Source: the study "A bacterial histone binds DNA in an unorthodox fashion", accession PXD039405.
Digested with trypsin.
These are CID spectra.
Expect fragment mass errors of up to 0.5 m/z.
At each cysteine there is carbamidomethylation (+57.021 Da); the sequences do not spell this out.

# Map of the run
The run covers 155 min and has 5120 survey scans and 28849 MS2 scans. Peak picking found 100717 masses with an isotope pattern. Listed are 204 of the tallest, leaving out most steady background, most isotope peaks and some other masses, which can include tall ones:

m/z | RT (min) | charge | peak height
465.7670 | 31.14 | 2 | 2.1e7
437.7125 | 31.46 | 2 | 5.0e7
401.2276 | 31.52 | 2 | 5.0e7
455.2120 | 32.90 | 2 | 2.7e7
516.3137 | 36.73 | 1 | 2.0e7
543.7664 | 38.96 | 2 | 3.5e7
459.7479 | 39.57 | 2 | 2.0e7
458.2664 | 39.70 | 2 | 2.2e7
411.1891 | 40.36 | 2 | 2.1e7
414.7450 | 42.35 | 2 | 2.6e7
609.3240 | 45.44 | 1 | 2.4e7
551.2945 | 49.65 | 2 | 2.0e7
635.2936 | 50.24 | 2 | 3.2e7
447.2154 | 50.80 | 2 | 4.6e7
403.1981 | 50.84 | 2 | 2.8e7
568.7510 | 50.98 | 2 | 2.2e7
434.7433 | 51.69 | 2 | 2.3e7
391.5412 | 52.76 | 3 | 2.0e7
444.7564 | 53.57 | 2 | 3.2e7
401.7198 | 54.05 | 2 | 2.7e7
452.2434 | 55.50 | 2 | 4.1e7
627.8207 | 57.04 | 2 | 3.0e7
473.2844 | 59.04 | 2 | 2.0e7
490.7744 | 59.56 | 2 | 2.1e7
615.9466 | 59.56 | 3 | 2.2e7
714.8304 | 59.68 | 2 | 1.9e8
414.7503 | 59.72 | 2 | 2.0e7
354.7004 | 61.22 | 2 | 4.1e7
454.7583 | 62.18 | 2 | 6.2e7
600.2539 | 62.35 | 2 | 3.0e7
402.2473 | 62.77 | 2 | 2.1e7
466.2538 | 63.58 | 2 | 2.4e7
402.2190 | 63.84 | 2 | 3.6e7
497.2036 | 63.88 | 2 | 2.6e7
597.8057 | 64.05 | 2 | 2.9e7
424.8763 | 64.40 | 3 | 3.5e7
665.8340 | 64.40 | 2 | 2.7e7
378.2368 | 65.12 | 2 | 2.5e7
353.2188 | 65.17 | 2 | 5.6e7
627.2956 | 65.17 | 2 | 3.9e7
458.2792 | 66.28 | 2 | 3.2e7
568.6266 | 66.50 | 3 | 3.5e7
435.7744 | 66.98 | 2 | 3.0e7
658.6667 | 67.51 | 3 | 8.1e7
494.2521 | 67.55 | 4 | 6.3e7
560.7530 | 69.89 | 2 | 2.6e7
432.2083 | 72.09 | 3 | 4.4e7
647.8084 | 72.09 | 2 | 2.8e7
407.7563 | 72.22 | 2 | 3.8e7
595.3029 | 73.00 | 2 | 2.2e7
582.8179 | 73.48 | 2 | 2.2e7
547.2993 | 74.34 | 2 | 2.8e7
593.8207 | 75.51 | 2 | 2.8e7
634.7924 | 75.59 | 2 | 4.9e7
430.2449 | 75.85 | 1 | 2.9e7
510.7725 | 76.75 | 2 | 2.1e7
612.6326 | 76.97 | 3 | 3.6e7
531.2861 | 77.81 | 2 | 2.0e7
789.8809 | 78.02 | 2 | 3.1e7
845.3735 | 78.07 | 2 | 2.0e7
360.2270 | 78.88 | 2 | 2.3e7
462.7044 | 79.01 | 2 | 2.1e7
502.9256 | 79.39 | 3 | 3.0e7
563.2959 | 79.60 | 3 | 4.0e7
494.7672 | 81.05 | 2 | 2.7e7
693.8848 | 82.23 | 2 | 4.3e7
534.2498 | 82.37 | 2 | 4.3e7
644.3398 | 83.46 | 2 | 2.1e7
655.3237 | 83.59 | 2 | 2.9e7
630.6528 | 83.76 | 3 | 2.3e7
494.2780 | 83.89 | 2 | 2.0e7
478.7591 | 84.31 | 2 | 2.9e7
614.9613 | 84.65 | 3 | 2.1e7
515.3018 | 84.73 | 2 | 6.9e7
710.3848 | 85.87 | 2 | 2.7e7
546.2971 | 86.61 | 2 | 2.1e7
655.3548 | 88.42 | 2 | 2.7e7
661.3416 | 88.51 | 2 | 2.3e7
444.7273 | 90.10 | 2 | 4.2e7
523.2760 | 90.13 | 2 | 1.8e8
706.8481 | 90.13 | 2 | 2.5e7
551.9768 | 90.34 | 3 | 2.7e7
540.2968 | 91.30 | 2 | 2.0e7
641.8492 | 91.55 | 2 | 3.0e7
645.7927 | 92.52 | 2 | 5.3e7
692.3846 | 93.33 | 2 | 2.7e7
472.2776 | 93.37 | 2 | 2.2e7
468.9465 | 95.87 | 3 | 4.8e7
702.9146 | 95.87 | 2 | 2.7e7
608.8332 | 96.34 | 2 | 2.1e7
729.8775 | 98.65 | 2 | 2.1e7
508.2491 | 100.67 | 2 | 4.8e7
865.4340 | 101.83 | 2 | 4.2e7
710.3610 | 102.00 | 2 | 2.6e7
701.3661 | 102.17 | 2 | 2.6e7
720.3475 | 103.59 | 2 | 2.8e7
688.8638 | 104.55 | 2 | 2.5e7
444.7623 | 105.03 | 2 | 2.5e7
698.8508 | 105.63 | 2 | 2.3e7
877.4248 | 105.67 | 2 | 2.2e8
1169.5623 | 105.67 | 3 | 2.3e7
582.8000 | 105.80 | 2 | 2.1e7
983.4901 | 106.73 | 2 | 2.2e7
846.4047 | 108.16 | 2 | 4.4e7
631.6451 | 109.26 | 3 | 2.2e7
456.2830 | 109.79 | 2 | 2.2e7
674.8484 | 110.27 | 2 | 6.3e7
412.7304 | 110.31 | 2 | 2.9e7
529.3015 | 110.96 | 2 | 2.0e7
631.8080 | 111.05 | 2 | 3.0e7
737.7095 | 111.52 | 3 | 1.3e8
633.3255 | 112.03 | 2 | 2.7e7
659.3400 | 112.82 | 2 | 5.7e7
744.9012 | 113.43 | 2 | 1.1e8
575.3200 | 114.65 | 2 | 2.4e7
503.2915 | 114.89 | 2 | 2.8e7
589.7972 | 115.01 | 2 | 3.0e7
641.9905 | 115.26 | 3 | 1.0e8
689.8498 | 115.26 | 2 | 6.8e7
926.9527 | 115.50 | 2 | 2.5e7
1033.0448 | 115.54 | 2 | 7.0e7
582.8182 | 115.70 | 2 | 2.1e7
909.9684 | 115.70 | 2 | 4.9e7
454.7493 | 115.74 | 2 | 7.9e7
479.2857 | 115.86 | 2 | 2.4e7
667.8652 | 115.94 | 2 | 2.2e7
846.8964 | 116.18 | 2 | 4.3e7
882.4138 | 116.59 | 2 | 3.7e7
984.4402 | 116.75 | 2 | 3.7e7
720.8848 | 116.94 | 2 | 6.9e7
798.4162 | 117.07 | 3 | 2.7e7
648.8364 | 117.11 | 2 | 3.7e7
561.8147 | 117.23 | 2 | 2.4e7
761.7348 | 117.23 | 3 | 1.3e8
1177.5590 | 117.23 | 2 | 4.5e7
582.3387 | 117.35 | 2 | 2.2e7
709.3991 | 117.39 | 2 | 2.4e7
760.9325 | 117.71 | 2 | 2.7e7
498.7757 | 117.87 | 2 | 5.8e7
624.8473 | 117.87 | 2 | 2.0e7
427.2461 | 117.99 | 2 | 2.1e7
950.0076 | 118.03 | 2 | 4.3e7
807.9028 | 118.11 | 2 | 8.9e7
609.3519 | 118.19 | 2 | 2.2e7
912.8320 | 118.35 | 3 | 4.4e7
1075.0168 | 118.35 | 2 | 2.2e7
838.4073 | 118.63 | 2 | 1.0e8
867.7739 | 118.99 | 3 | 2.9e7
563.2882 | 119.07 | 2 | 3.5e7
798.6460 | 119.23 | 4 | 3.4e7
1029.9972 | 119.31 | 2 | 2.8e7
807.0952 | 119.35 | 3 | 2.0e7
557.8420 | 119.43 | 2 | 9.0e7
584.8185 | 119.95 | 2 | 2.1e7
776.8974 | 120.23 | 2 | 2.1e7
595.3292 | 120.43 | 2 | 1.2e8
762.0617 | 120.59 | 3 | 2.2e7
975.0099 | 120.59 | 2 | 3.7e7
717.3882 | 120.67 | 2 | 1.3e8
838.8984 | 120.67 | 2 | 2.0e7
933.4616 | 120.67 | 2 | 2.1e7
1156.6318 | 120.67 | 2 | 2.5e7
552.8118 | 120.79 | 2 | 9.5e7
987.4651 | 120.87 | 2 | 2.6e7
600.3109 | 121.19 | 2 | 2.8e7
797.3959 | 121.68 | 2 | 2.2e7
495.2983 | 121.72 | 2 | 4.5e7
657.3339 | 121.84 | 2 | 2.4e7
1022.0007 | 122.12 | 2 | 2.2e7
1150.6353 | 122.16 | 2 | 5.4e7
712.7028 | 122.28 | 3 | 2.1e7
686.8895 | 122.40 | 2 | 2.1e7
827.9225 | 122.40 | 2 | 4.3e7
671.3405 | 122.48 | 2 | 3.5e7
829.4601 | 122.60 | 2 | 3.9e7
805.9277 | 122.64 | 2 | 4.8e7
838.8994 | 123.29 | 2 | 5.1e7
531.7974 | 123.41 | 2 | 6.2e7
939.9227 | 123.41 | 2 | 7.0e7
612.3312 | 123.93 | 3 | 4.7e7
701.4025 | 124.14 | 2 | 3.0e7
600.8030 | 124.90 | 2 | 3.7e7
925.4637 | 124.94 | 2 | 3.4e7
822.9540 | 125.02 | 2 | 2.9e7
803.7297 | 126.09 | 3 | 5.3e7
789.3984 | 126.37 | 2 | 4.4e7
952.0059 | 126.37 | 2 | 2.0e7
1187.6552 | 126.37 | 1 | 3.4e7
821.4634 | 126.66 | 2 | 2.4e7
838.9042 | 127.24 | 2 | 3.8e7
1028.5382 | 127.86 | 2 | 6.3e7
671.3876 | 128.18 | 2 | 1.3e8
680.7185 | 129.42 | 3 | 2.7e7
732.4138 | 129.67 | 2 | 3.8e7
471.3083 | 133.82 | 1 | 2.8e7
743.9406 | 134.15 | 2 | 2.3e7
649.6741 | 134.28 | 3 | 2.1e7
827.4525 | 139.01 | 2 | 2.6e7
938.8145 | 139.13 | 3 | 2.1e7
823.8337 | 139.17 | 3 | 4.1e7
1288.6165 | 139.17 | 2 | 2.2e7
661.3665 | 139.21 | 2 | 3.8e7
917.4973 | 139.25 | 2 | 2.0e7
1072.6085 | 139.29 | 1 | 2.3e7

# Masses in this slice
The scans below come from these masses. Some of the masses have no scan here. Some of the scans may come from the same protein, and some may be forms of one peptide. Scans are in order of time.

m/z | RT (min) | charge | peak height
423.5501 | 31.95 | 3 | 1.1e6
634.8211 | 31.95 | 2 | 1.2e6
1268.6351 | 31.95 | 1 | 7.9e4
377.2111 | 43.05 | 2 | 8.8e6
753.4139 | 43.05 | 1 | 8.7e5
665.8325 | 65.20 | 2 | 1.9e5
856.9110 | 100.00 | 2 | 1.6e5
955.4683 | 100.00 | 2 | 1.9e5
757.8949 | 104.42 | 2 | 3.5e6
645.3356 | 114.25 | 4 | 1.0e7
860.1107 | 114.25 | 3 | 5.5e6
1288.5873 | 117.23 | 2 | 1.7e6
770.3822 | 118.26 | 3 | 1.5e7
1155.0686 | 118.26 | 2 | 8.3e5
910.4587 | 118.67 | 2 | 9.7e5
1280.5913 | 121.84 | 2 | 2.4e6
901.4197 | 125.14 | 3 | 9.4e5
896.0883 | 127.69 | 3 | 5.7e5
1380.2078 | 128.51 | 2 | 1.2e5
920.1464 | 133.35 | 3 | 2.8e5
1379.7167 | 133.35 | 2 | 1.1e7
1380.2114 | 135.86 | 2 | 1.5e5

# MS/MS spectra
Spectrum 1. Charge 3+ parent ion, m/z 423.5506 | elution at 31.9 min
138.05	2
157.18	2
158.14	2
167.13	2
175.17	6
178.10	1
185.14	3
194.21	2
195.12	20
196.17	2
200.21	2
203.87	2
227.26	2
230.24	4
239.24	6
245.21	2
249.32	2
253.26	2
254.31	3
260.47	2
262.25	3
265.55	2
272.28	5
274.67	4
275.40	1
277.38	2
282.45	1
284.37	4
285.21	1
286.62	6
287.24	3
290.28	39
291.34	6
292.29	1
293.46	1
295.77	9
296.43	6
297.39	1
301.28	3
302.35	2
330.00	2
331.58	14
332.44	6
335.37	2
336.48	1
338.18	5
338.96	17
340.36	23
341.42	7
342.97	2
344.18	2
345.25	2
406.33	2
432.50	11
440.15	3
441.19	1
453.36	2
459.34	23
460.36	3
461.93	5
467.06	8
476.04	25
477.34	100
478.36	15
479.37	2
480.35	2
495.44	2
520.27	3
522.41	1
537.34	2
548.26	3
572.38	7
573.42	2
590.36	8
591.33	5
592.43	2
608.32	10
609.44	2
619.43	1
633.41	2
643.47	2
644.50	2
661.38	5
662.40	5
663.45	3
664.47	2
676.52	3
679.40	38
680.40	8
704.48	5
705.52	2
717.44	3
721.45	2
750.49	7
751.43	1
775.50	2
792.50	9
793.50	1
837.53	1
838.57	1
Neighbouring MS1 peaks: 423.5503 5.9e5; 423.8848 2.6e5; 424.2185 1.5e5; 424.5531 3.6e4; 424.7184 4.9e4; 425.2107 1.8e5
Peptide call: AEHAAQALASGSR, 99%
Protein: Flagellin (fliC1, Q5W1M9)
Peak assignments:
157.18	y1-18
175.17	y1
262.25	y2
295.77	y6^2+ or b6-18^2+
331.58	y7^2+ or b7-18^2+
338.18	b3
340.36	b7^2+
432.50	b9^2+
459.34	y5-18
476.04	b10^2+
477.34	y5
478.36	y5 13C
480.35	b5
608.32	b6
609.44	b6 13C
679.40	b7
680.40	b7 13C
792.50	b8
793.50	b8 13C

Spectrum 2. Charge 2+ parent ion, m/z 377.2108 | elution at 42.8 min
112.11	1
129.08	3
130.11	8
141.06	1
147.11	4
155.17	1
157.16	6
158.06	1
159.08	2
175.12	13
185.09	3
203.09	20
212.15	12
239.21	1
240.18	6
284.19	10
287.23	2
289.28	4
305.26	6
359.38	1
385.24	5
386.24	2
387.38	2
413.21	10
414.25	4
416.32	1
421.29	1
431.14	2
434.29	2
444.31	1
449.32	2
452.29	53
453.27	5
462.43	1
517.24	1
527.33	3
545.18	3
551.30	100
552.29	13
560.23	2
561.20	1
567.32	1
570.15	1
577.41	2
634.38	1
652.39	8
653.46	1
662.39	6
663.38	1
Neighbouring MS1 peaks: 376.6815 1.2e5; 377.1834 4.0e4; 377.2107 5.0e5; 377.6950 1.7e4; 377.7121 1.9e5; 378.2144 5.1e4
Peptide call: TTVFGTK, 99%
Protein: Flagellin (fliC1, Q5W1M9)
Peak assignments:
129.08	y1-18
130.11	y1-17
147.11	y1
175.12	a2
185.09	b2-18
203.09	b2
284.19	b3-18
305.26	y3
434.29	y4-18
452.29	y4
453.27	y4 13C
551.30	y5
552.29	y5 13C
652.39	y6
653.46	y6 13C

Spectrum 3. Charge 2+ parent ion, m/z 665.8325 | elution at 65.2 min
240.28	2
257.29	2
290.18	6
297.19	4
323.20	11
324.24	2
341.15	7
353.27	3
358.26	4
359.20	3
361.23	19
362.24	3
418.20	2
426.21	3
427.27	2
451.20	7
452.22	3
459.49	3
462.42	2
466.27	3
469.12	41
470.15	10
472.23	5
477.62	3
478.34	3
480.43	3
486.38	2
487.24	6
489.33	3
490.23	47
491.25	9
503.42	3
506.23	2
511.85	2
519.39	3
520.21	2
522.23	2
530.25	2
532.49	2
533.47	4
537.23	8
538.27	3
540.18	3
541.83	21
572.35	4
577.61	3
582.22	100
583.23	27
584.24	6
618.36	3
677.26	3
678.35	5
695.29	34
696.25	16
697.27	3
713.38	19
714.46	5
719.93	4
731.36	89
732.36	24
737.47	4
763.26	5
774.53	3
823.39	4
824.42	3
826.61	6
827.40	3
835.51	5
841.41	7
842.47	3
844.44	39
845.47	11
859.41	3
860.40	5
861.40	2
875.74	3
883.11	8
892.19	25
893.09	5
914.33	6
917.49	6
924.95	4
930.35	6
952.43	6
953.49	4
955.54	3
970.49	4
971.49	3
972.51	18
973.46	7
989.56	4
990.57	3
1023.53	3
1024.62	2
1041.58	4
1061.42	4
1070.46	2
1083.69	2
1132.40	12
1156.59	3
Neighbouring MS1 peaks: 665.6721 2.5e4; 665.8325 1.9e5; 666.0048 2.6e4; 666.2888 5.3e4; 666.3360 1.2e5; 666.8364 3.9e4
Peptide call: ETQQLIQEADR, 99%
Protein: Flagellin (fliC1, Q5W1M9)
Peak assignments:
290.18	y2
341.15	b3-18
359.20	b3
361.23	y3
362.24	y3 13C
469.12	b4-18
472.23	y4-18
487.24	b4
490.23	y4
491.25	y4 13C
541.83	y9-18^2+
582.22	b5-18
618.36	y5
695.29	b6-18
696.25	b6-18 13C
713.38	b6
714.46	b6 13C
731.36	y6
732.36	y6 13C
823.39	b7-18
841.41	b7
842.47	b7 13C
844.44	y7
845.47	y7 13C
952.43	b8-18
970.49	b8
971.49	b8 13C
972.51	y8
973.46	y8 13C
1023.53	b9-18
1041.58	b9
1156.59	b10

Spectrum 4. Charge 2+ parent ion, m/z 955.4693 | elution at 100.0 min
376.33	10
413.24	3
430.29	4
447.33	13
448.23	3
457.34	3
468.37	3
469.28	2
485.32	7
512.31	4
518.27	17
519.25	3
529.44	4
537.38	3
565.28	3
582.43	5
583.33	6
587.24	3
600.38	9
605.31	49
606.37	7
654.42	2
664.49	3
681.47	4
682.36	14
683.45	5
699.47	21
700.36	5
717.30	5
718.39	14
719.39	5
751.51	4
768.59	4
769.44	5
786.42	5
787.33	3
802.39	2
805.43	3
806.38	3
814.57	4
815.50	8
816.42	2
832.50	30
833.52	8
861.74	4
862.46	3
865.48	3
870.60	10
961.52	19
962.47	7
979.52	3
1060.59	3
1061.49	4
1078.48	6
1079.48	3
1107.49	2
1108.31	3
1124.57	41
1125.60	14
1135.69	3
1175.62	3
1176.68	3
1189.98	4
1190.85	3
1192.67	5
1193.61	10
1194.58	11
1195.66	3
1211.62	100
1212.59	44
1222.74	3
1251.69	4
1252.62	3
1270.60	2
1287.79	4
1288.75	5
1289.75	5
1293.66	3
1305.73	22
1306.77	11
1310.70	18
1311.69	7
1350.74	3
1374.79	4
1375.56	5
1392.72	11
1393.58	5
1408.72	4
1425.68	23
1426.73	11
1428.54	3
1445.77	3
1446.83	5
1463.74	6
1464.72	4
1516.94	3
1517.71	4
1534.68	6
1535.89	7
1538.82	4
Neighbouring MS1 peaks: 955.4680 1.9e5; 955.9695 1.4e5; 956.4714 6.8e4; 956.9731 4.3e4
Peptide call: AVSNLDVSYENLSAANSR, 99%
Protein: Flagellin (fliC1, Q5W1M9)
Peak assignments:
376.33	y3
430.29	y4-17
447.33	y4
448.23	y4 13C
457.34	a5
468.37	b5-17
485.32	b5
518.27	y5
519.25	y5 13C
582.43	b6-18
583.33	b6-17
600.38	b6
605.31	y6
681.47	b7-18
682.36	b7-17
683.45	b7-17 13C
699.47	b7
718.39	y7
719.39	y7 13C
769.44	b8-17
786.42	b8
787.33	b8 13C
815.50	y8-17
816.42	y8-17 13C
832.50	y8
833.52	y8 13C
870.60	y16^2+
961.52	y9
962.47	y9 13C
1060.59	b10-18
1061.49	b10-17
1078.48	b10
1079.48	b10 13C
1124.57	y10
1125.60	y10 13C
1175.62	b11-17
1192.67	b11
1193.61	y11-18
1194.58	y11-17
1195.66	y11-17 13C
1211.62	y11
1212.59	y11 13C
1288.75	b12-17
1289.75	b12-17 13C
1293.66	y12-17
1305.73	b12
1306.77	b12 13C
1310.70	y12
1311.69	y12 13C
1374.79	b13-18
1392.72	b13
1393.58	b13 13C
1408.72	y13-17
1425.68	y13
1426.73	y13 13C
1445.77	b14-18
1463.74	b14
1464.72	b14 13C
1517.71	b15-17
1538.82	y14

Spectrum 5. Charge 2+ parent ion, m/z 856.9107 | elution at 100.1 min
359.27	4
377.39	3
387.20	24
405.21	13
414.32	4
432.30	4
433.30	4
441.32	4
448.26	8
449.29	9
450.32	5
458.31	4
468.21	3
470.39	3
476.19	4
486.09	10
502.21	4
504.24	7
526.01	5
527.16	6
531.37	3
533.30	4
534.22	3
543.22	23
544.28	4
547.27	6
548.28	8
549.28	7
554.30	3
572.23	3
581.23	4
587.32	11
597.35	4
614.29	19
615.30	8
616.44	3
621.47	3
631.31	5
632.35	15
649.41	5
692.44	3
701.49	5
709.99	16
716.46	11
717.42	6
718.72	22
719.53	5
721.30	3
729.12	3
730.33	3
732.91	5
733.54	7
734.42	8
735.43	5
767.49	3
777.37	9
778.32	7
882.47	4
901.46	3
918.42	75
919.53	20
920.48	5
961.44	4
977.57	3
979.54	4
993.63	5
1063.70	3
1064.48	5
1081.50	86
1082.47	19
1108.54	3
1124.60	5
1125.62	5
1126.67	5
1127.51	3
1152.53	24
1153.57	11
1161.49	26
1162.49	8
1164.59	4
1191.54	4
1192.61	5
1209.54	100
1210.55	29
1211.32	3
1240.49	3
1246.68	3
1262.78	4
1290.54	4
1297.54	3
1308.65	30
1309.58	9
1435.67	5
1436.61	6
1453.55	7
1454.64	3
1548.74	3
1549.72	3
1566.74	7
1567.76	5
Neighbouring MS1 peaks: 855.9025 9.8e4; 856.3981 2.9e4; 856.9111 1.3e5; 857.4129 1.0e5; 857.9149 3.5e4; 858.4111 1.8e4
Peptide call: EFQVGAYSDENNVIK, 99%
Protein: Flagellin (fliC1, Q5W1M9)
Peak assignments:
359.27	y3
387.20	b3-18
405.21	b3
476.19	a4
486.09	b4-18
504.24	b4
533.30	a5
543.22	b5-18
587.32	y5
614.29	b6-18
632.35	b6
709.99	y13-18^2+
716.46	y6
717.42	y6 13C
718.72	y13^2+
777.37	b7-18
882.47	b8
901.46	y8-17
918.42	y8
919.53	y8 13C
1064.48	y9-17
1081.50	y9
1082.47	y9 13C
1108.54	b10-18
1152.53	y10
1153.57	y10 13C
1191.54	y11-18
1192.61	y11-17
1209.54	y11
1210.55	y11 13C
1240.49	b11
1290.54	y12-18
1308.65	y12
1309.58	y12 13C
1435.67	b13-18
1453.55	b13
1454.64	b13 13C
1548.74	b14-18
1549.72	b14-17

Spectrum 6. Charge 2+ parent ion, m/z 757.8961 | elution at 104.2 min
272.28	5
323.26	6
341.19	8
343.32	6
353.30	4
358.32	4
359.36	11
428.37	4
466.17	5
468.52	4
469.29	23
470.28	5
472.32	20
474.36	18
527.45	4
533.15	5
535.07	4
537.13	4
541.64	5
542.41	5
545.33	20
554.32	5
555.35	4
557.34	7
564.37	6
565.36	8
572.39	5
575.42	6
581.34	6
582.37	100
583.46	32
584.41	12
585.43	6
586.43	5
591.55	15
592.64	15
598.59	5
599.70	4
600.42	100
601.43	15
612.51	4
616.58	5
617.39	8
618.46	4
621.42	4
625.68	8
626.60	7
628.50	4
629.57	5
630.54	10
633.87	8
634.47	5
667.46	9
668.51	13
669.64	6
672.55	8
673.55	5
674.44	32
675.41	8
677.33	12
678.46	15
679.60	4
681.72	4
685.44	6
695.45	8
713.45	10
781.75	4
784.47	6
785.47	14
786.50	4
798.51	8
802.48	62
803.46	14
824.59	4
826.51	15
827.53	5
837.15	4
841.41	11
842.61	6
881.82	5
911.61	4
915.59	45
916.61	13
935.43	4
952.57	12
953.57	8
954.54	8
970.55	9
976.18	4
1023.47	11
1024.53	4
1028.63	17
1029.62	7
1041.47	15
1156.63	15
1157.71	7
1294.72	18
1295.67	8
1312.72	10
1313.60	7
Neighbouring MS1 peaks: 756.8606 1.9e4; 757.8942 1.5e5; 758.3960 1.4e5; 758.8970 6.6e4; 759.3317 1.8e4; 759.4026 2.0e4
Compared with scan 3, this peptide measures about 184.13 Da heavier. The peaks in common include that scan's b6, b7, b8 and b9. Shifted by that mass: scan 3's y2 to 474.36 (y4 here), y3 to 545.33 (y5 here), y4 to 674.44 (y6 here), y5 to 802.48 (y7 here), y6 to 915.59 (y8 here).
Peptide call: ETQQLIQEADRIA, 99%
Protein: Flagellin (fliC1, Q5W1M9)
Peak assignments:
341.19	b3-18
359.36	y3
469.29	b4-18
474.36	y4
527.45	y5-18
545.33	y5
572.39	a5
582.37	b5-18
583.46	b5-18 13C
600.42	b5
601.43	b5 13C
674.44	y6
675.41	y6 13C
695.45	b6-18
713.45	b6
784.47	y7-18
785.47	y7-17
786.50	y7-17 13C
802.48	y7
803.46	y7 13C
824.59	b7-17
841.41	b7
915.59	y8
916.61	y8 13C
952.57	b8-18
970.55	b8
1028.63	y9
1029.62	y9 13C
1041.47	b9
1156.63	b10 or y10
1294.72	b11-18
1312.72	b11
1313.60	b11 13C

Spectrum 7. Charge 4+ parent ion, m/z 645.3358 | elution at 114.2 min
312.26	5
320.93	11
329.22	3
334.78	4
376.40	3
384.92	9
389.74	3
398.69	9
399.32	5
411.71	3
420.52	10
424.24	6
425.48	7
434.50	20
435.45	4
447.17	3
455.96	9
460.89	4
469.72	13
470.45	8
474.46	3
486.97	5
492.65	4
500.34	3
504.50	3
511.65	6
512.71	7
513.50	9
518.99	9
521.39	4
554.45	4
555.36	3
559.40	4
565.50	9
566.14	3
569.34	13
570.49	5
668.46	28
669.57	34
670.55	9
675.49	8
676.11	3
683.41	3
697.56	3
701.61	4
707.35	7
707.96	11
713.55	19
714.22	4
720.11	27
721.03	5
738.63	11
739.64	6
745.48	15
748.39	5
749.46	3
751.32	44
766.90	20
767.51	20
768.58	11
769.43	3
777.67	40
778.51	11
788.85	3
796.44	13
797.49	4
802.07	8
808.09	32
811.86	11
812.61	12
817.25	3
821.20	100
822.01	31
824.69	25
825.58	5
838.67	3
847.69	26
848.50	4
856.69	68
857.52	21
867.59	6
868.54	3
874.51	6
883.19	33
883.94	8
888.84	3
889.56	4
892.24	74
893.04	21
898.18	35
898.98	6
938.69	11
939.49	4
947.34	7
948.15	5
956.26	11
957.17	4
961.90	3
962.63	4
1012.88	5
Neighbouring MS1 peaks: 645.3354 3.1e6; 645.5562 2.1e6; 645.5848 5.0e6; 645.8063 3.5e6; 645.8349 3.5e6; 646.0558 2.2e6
Peptide call: LRELGVQAASDTVSDTEREFLNK, 99%
Protein: Flagellin (fliC1, Q5W1M9)
Peak assignments:
398.69	b7^2+
399.32	b3
434.50	b8^2+
469.72	b9^2+
513.50	b10^2+
518.99	y8^2+ or y13^3+
521.39	y4
569.34	b5
570.49	b5 13C
668.46	b6
669.57	y11^2+
720.11	y12^2+
777.67	y13^2+
796.44	b7
797.49	b7 13C
821.20	y14^2+
856.69	y15^2+
867.59	b8
868.54	b8 13C
892.24	y16^2+
938.69	b9
939.49	b9 13C
956.26	y17^2+ or b18-18^2+

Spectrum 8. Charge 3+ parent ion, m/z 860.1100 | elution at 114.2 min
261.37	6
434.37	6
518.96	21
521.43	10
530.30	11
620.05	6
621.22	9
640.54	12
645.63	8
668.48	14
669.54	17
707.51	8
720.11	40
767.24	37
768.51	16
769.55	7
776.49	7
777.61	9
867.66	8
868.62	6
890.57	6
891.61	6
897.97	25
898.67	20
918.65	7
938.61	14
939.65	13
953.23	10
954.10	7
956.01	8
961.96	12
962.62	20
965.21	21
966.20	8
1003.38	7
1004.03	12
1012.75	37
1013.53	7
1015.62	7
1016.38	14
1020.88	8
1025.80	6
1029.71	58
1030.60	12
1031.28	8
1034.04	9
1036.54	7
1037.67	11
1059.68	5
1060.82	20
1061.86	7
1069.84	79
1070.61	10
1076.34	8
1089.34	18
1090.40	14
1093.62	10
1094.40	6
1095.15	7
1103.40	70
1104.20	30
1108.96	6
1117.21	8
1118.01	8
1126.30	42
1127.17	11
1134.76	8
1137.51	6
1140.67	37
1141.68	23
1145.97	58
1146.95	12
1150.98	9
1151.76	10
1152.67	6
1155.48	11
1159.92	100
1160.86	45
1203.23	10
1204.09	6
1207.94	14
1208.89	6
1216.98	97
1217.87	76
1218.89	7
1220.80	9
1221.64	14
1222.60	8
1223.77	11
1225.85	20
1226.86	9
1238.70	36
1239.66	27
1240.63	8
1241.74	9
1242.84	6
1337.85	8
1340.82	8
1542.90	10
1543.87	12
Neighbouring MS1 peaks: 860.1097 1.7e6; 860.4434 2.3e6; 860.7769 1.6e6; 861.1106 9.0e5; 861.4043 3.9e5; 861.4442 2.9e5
Same neutral mass as scan 7, in a different charge state and at about the same time. Recurring here: scan 7's b6, b8, b8^2+, b9, y4, y11^2+, y12^2+ and y13^2+.
Peptide call: LRELGVQAASDTVSDTEREFLNK, 99%
Protein: Flagellin (fliC1, Q5W1M9)
Peak assignments:
434.37	b8^2+
518.96	y8^2+ or y13^3+
521.43	y4
620.05	y10^2+
621.22	b12^2+
668.48	b6
669.54	y11^2+
720.11	y12^2+
768.51	a7 or y13-18^2+
777.61	y13^2+
867.66	b8
938.61	b9
956.01	y17^2+ or b18-18^2+
965.21	b18^2+
1029.71	b19^2+
1034.04	y19^2+
1036.54	y8
1103.40	b20^2+
1140.67	b11
1141.68	b11 13C
1151.76	y9
1152.67	y9 13C
1155.48	y21^2+
1159.92	b21^2+
1216.98	b22^2+
1221.64	y10-17
1222.60	y10-17 13C
1238.70	y10
1239.66	y10 13C
1241.74	b12
1242.84	b12 13C
1337.85	y11
1340.82	b13
1542.90	b15
1543.87	b15 13C

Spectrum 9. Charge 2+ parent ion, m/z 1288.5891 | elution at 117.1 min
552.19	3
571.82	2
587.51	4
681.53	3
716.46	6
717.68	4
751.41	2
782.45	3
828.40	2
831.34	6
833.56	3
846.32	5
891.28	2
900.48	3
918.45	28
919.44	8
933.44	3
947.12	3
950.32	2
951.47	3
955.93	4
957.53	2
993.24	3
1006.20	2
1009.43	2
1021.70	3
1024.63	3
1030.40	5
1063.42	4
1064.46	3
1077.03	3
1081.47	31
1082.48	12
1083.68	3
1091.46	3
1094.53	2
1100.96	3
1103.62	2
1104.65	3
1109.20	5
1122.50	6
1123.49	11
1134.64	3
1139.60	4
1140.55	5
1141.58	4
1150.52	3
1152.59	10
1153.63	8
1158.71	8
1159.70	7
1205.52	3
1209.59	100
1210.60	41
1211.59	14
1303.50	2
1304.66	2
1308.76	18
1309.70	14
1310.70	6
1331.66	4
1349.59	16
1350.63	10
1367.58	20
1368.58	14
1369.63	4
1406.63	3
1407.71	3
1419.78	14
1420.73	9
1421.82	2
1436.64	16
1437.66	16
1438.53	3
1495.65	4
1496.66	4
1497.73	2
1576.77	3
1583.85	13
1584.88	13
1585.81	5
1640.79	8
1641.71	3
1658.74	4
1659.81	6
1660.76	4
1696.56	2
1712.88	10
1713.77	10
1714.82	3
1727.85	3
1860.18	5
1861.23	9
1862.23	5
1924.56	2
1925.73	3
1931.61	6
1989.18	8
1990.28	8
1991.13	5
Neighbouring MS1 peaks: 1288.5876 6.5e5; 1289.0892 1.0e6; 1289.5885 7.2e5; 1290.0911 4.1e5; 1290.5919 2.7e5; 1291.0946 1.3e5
Against scan 5, the neutral mass is about 863.36 Da heavier. Shared peaks include that scan's y5, y6, y8, y9, y10, y11 and y12. Moved by the same mass: scan 5's b4 to 1367.58 (b13 here), b6 to 1495.65 (b15 here).
Peptide call: MLDGTAGAM[Oxidation]EFQVGAYSDENNVIK, 80% or M[Oxidation]LDGTAGAMEFQVGAYSDENNVIK, 20%
Localization is not certain.
Protein: Flagellin (fliC1, Q5W1M9)
Peak assignments under the best match:
587.51	y5
716.46	y6
831.34	y7
846.32	b9-18
900.48	y8-18
918.45	y8
919.44	y8 13C
1081.47	y9
1082.48	y9 13C
1122.50	b11-18
1123.49	b11-17
1134.64	y10-18
1140.55	b11
1141.58	b11 13C
1152.59	y10
1153.63	y10 13C
1209.59	y11
1210.60	y11 13C
1308.76	y12
1309.70	y12 13C
1349.59	b13-18
1367.58	b13
1368.58	b13 13C
1406.63	b14-18
1407.71	b14-17
1419.78	y13-17
1420.73	y13-17 13C
1436.64	y13
1437.66	y13 13C
1495.65	b15
1496.66	b15 13C
1583.85	y14
1584.88	y14 13C
1640.79	b16-18
1658.74	b16
1712.88	y15
1713.77	y15 13C
1727.85	b17-18

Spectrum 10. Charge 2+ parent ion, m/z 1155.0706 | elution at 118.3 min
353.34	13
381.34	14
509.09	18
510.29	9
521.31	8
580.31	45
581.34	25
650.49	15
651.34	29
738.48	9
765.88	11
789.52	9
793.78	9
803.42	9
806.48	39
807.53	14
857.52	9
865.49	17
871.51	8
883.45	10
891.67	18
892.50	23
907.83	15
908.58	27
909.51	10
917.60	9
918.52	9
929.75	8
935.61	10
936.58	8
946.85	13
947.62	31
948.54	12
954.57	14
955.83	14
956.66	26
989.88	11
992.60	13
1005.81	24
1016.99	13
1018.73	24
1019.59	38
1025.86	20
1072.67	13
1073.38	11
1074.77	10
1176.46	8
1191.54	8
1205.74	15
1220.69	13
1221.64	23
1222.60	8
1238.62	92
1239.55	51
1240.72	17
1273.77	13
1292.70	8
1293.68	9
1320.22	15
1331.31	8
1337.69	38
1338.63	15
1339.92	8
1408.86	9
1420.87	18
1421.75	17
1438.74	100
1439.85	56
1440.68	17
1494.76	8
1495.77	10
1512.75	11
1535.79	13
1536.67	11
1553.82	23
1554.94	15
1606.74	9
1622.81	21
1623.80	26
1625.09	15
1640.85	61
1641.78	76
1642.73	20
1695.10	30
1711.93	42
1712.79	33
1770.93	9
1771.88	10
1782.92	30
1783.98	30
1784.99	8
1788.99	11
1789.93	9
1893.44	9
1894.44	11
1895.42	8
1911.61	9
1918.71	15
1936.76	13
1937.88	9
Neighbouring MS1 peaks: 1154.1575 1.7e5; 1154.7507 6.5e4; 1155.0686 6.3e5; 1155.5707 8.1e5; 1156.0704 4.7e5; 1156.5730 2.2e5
Against scan 8, this peptide measures about 269.18 Da lighter. Shared peaks include that scan's y4, y10 and y11. Moved by the same mass: scan 8's b11 to 871.51 (b9 here), b15 to 1273.77 (b13 here).
Peptide call: ELGVQAASDTVSDTEREFLNK, 99%
Protein: Flagellin (fliC1, Q5W1M9)
Peak assignments:
381.34	b4-18
521.31	y4
580.31	b6-18
650.49	y5
651.34	b7-18
738.48	b8-18
789.52	y6-17
806.48	y6
807.53	y6 13C
871.51	b9
918.52	y7-17
935.61	y7
954.57	b10-18
1005.81	y18^2+
1019.59	y8-17
1221.64	y10-17
1222.60	y10-17 13C
1238.62	y10
1239.55	y10 13C
1273.77	b13
1337.69	y11
1338.63	y11 13C
1438.74	y12
1439.85	y12 13C
1535.79	y13-18
1536.67	y13-18 13C
1553.82	y13
1554.94	y13 13C
1622.81	y14-18
1623.80	y14-17
1640.85	y14
1641.78	b16-18
1642.73	b16-18 13C
1711.93	y15
1712.79	y15 13C
1770.93	b17-18
1782.92	y16
1783.98	y16 13C
1788.99	b17
1789.93	b17 13C

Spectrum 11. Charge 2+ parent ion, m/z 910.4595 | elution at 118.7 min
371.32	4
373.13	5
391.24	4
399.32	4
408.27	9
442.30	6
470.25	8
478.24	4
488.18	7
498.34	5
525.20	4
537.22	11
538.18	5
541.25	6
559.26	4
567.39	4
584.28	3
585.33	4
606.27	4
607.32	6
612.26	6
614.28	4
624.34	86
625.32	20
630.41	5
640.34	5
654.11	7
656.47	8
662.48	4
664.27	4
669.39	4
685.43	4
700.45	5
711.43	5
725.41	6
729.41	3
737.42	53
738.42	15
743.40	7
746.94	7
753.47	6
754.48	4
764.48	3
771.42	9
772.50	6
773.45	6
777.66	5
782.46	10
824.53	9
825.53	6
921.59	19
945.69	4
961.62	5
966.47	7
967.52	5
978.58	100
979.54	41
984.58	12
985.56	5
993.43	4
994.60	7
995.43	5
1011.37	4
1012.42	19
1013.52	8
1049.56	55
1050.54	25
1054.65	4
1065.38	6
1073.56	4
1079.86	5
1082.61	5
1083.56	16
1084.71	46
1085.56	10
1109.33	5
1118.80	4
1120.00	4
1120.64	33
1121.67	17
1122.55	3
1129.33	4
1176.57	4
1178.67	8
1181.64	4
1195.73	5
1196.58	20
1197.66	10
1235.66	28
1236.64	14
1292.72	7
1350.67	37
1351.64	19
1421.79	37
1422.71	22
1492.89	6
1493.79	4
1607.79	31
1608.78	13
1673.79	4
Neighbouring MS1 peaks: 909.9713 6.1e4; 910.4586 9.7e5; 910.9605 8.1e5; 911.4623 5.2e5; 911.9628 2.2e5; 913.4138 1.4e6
Peptide call: IVN[Deamidated]AADDAAGLAISENFK, 98%
Protein: Flagellin (fliC1, Q5W1M9)
Peak assignments:
371.32	a4
391.24	y3-17
399.32	b4
408.27	y3
442.30	a5
470.25	b5
537.22	y4
538.18	y4 13C
567.39	b6-18
585.33	b6
606.27	y5-18
607.32	y5-17
624.34	y5
625.32	y5 13C
700.45	b7
711.43	y14^2+
737.42	y6
738.42	y6 13C
743.40	a8
746.94	y15^2+
753.47	b8-18
771.42	b8
772.50	b8 13C
824.53	b9-18
921.59	y8
961.62	y9-17
978.58	y9
979.54	y9 13C
984.58	a11
994.60	b11-18
1012.42	b11
1013.52	b11 13C
1049.56	y10
1050.54	y10 13C
1083.56	b12
1120.64	y11
1121.67	y11 13C
1178.67	b13-18
1196.58	b13
1197.66	b13 13C
1235.66	y12
1236.64	y12 13C
1350.67	y13
1351.64	y13 13C
1421.79	y14
1422.71	y14 13C
1492.89	y15
1493.79	y15 13C
1607.79	y16
1608.78	y16 13C
1673.79	b17

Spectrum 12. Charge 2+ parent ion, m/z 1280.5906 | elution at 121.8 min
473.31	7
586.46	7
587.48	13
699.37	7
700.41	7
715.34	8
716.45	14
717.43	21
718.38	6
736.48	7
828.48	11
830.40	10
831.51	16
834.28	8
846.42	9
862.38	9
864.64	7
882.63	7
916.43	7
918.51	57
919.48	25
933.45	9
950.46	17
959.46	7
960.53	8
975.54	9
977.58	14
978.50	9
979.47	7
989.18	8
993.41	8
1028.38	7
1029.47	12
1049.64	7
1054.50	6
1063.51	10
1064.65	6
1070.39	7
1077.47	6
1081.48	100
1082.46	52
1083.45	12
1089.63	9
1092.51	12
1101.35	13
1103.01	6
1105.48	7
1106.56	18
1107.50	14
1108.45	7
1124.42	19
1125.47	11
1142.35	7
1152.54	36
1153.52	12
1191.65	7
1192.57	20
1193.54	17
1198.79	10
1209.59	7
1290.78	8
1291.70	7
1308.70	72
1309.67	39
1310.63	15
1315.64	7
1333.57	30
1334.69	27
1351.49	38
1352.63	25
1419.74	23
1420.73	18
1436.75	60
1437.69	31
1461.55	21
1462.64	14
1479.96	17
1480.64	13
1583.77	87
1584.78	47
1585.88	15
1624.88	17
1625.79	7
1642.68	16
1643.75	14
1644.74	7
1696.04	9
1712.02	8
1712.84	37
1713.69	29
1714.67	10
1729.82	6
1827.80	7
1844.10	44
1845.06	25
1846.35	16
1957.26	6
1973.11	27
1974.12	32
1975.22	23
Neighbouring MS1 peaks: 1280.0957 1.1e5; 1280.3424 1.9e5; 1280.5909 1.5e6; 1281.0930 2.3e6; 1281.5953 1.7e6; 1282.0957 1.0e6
Relative to scan 5, the neutral mass is about 847.36 Da heavier. Recurring here: that scan's y5, y6, y8, y9, y10, y11 and y12. Shifted by that mass: that scan's b4 to 1351.49 (b13 here), b8 to 1729.82 (b17 here).
Peptide call: MLDGTAGAMEFQVGAYSDENNVIK, 99%
Protein: Flagellin (fliC1, Q5W1M9)
Peak assignments:
473.31	y4
587.48	y5
716.45	y6
717.43	b8
718.38	b8 13C
830.40	b9-18
831.51	y7
918.51	y8
919.48	y8 13C
959.46	b10-18
977.58	b10
978.50	b10 13C
1063.51	y9-18 or y20-18^2+
1081.48	y9
1082.46	y9 13C
1101.35	y21^2+
1106.56	b11-18
1107.50	b11-18 13C
1124.42	b11
1125.47	b11 13C
1152.54	y10
1153.52	y10 13C
1191.65	y11-18
1192.57	y11-17
1193.54	y11-17 13C
1209.59	y11
1290.78	y12-18
1308.70	y12
1309.67	y12 13C
1333.57	b13-18
1334.69	b13-18 13C
1351.49	b13
1352.63	b13 13C
1419.74	y13-17
1420.73	y13-17 13C
1436.75	y13
1437.69	y13 13C
1461.55	b15-18
1583.77	y14
1584.78	y14 13C
1624.88	b16-18
1642.68	b16
1643.75	b16 13C
1712.84	y15
1713.69	y15 13C
1729.82	b17
1827.80	b18-17
1844.10	y16
1845.06	y16 13C

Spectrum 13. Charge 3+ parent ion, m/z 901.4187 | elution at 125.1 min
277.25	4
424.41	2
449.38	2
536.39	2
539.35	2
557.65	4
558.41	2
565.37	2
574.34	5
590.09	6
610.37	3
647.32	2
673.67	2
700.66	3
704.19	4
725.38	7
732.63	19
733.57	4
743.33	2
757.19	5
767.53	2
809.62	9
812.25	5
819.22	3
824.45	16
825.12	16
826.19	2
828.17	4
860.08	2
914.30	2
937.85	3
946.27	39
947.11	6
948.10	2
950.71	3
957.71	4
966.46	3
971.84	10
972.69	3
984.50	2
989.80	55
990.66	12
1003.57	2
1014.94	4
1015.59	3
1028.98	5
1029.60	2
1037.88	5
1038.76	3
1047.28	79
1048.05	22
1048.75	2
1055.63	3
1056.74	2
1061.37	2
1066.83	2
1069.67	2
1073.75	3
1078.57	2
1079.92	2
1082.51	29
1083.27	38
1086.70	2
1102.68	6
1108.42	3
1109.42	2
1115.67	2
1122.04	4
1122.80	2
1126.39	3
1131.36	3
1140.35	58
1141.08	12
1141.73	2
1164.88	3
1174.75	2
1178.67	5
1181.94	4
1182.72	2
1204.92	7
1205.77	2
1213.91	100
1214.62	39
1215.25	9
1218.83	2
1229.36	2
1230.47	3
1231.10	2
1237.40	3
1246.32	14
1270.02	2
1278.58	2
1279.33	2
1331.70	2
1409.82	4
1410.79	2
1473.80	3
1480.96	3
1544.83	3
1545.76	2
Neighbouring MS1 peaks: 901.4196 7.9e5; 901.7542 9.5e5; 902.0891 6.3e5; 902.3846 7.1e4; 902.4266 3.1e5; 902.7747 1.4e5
Peptide call: FEFDADSTAAALGIDSIAM[Oxidation]ADRGDAR, 99%
Protein: Flagellin (fliC1, Q5W1M9)
Peak assignments:
277.25	b2
539.35	b4
574.34	y5
610.37	b5
725.38	b6
732.63	y14^2+
809.62	y24^3+
812.25	b7
824.45	y16^2+
946.27	y19^2+
966.46	b9-18
971.84	b19^2+
984.50	b9
989.80	y20^2+
1047.28	y21^2+
1055.63	b10
1056.74	b10 13C
1082.51	y22^2+
1108.42	b11-18
1109.42	b11-18 13C
1126.39	b11
1140.35	y23^2+
1178.67	y11
1213.91	y24^2+
1409.82	b14
1410.79	b14 13C

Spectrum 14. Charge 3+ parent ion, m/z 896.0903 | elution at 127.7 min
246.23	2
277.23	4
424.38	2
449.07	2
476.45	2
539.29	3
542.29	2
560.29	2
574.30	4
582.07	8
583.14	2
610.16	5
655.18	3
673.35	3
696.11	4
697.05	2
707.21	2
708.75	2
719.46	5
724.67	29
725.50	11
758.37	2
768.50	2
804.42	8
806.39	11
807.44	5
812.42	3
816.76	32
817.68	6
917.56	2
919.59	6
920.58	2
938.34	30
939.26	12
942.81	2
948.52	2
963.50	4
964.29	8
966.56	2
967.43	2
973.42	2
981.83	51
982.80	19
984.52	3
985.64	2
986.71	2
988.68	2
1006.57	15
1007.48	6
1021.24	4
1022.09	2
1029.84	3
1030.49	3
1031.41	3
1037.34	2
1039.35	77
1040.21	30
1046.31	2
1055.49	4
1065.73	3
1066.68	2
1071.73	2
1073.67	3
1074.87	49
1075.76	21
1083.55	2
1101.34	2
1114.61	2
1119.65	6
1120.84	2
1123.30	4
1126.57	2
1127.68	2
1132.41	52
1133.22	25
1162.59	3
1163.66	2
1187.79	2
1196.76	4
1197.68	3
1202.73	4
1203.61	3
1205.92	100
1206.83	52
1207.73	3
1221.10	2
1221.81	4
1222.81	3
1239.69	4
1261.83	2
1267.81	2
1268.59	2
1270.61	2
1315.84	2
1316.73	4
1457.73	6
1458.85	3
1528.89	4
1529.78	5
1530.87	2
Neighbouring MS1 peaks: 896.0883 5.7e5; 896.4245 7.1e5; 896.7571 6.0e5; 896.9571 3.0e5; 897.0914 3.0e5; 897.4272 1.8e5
Relative to scan 13, the neutral mass is about 15.99 Da lighter. Recurring here: scan 13's b2, b4, b5, b7, b9, b10, b11 and y5. Moved by the same mass, divided by the ion's charge: scan 13's y11 to 1162.59, y14^2+ to 724.67, y16^2+ to 816.76, y19^2+ to 938.34, y20^2+ to 981.83.
Peptide call: FEFDADSTAAALGIDSIAMADRGDAR, 99%
Protein: Flagellin (fliC1, Q5W1M9)
Peak assignments:
277.23	b2
539.29	b4
574.30	y5
582.07	y11^2+
610.16	b5
724.67	y14^2+
804.42	y24^3+
806.39	b16^2+
812.42	b7
816.76	y16^2+
938.34	y19^2+
981.83	y20^2+
984.52	b9
985.64	b9 13C
1039.35	y21^2+
1055.49	b10
1074.87	y22^2+
1126.57	b11
1127.68	b11 13C
1132.41	y23^2+
1162.59	y11
1205.92	y24^2+
1239.69	b12

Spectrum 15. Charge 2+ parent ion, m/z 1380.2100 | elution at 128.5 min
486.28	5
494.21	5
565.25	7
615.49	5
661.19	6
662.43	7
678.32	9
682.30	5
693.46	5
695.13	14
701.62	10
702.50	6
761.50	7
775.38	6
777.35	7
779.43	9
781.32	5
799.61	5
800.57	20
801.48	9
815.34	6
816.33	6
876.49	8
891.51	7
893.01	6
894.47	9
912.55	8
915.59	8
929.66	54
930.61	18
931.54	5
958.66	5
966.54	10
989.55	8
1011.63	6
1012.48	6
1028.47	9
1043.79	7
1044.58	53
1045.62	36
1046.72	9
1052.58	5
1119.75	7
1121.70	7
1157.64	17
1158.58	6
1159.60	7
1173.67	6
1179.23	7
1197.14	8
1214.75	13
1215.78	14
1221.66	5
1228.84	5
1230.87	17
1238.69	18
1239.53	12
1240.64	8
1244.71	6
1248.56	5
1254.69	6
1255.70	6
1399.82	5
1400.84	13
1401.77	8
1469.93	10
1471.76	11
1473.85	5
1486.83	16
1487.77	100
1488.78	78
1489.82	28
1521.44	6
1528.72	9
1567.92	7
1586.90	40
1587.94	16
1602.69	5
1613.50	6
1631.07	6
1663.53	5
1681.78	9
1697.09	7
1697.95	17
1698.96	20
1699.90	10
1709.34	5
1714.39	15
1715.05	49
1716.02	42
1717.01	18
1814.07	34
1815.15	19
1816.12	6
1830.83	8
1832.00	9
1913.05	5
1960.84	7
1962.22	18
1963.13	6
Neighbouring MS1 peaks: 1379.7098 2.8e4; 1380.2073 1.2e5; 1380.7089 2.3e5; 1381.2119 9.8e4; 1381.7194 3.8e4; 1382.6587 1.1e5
Peptide call: NNANNAISFVQVSEGGLNEVSN[Deamidated]ILVR, 55% or NNANNAISFVQVSEGGLN[Deamidated]EVSNILVR, 40%
Localization is not certain.
Protein: Flagellin (fliC1, Q5W1M9)
Peak assignments under the best match:
615.49	y5
781.32	b8-18
799.61	b8
912.55	y8-18
929.66	b9-17
1028.47	b10-17
1044.58	y9
1157.64	y10
1158.58	y10 13C
1173.67	b11
1214.75	y11
1230.87	y23^2+
1244.71	a12
1400.84	y13
1401.77	y13 13C
1469.93	y14-18
1471.76	b14-17
1487.77	y14
1528.72	b15-17
1586.90	y15
1587.94	y15 13C
1602.69	b16
1697.09	y16-18
1697.95	b17-18 or y16-17
1698.96	b17-17
1699.90	b17-17 13C
1715.05	y16
1716.02	y16 13C
1814.07	y17
1815.15	y17 13C

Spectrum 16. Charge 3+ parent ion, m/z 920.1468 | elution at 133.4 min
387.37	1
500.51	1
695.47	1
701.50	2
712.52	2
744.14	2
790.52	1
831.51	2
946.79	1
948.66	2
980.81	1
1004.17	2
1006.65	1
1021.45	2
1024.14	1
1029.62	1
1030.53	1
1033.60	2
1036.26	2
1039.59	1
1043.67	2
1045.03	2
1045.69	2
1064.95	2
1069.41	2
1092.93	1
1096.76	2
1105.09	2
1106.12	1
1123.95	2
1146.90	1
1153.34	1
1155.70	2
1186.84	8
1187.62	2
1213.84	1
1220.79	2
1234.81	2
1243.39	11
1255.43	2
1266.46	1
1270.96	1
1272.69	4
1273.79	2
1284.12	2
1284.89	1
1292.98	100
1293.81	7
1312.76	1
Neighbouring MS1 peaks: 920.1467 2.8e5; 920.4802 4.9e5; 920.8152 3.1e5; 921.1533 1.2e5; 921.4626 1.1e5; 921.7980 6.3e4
Peptide call: NNANNAISFVQVSEGGLNEVSNILVR, 90%
Protein: Flagellin (fliC1, Q5W1M9)
Peak assignments:
744.14	y14^2+
1045.69	b10
1186.84	b23^2+
1243.39	b24^2+
1272.69	b12
1273.79	b12 13C
1292.98	b25^2+

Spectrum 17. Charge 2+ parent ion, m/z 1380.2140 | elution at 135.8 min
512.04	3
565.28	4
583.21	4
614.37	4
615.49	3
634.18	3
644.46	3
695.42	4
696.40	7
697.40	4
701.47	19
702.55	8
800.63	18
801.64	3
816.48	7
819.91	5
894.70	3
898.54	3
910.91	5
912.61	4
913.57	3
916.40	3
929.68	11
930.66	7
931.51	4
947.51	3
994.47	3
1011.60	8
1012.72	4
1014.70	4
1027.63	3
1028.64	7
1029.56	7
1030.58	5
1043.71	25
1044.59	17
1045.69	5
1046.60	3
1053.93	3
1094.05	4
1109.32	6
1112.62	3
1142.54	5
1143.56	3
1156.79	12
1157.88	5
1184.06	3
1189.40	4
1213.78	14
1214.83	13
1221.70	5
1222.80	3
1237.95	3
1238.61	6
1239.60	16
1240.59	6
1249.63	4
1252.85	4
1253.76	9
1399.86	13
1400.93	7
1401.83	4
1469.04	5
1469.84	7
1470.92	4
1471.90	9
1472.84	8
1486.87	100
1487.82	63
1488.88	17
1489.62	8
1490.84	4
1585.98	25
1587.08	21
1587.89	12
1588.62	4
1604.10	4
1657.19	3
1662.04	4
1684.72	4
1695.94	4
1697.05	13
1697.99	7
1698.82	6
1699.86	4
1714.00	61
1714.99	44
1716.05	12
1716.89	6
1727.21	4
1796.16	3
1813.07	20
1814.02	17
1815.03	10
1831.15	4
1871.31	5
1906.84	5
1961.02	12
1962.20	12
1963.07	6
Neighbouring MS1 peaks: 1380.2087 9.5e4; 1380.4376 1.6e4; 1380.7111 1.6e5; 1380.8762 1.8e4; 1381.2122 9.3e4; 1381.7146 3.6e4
Peptide call: NN[Deamidated]ANNAISFVQVSEGGLNEVSNILVR, 30% or NNAN[Deamidated]NAISFVQVSEGGLNEVSNILVR, 25% or NNANN[Deamidated]AISFVQVSEGGLNEVSNILVR, 20% or N[Deamidated]NANNAISFVQVSEGGLNEVSNILVR, 10%
Localization is not certain.
Protein: Flagellin (fliC1, Q5W1M9)
Peak assignments under the best match:
614.37	y5
695.42	b7-18
696.40	b7-17
701.47	y6
702.55	y6 13C
800.63	y7
801.64	y7 13C
912.61	y8-17
929.68	y8
930.66	y8 13C
947.51	b9
1028.64	b10-18
1029.56	b10-17
1030.58	b10-17 13C
1043.71	y9
1044.59	y9 13C
1046.60	b10
1156.79	y10
1157.88	y10 13C
1213.78	y11
1214.83	y11 13C
1252.85	y12-18
1253.76	y12-17
1399.86	y13
1400.93	y13 13C
1469.84	y14-17
1470.92	y14-17 13C
1471.90	b14-18
1472.84	b14-18 13C
1486.87	y14
1487.82	y14 13C
1585.98	y15
1587.08	y15 13C
1695.94	y16-18
1697.05	y16-17
1697.99	y16-17 13C
1714.00	y16
1714.99	y16 13C
1716.89	b17
1813.07	y17
1814.02	y17 13C

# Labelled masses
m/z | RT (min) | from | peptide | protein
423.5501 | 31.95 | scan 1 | AEHAAQALASGSR | fliC1
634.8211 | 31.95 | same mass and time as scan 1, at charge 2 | AEHAAQALASGSR | fliC1
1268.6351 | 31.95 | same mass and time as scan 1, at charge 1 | AEHAAQALASGSR | fliC1
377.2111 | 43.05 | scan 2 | TTVFGTK | fliC1
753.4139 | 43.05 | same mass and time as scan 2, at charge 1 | TTVFGTK | fliC1
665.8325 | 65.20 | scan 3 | ETQQLIQEADR | fliC1
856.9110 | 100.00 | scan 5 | EFQVGAYSDENNVIK | fliC1
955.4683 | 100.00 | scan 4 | AVSNLDVSYENLSAANSR | fliC1
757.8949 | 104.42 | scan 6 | ETQQLIQEADRIA | fliC1
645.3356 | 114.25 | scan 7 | LRELGVQAASDTVSDTEREFLNK | fliC1
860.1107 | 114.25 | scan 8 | LRELGVQAASDTVSDTEREFLNK | fliC1
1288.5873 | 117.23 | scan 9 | MLDGTAGAM[Oxidation]EFQVGAYSDENNVIK (site uncertain) | fliC1
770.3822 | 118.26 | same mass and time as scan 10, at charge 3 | ELGVQAASDTVSDTEREFLNK | fliC1
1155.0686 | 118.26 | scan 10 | ELGVQAASDTVSDTEREFLNK | fliC1
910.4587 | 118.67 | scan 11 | IVN[Deamidated]AADDAAGLAISENFK | fliC1
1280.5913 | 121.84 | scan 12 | MLDGTAGAMEFQVGAYSDENNVIK | fliC1
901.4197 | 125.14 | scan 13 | FEFDADSTAAALGIDSIAM[Oxidation]ADRGDAR | fliC1
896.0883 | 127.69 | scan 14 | FEFDADSTAAALGIDSIAMADRGDAR | fliC1
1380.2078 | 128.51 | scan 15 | NNANNAISFVQVSEGGLNEVSN[Deamidated]ILVR (site uncertain) | fliC1
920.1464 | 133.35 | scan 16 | NNANNAISFVQVSEGGLNEVSNILVR | fliC1
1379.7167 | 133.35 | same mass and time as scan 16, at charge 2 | NNANNAISFVQVSEGGLNEVSNILVR | fliC1
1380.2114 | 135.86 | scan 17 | NN[Deamidated]ANNAISFVQVSEGGLNEVSNILVR (site uncertain) | fliC1

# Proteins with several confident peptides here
- Scans 1, 2, 3, 4, 5, 6, 7, 8, 9, 10, 11, 12, 13, 14, 15, 16 and 17: 12 peptides of Flagellin (fliC1, Q5W1M9). These scans cover residues 25-55, 66-127, 129-135, 137-186 and 216-233 of its 274 residues.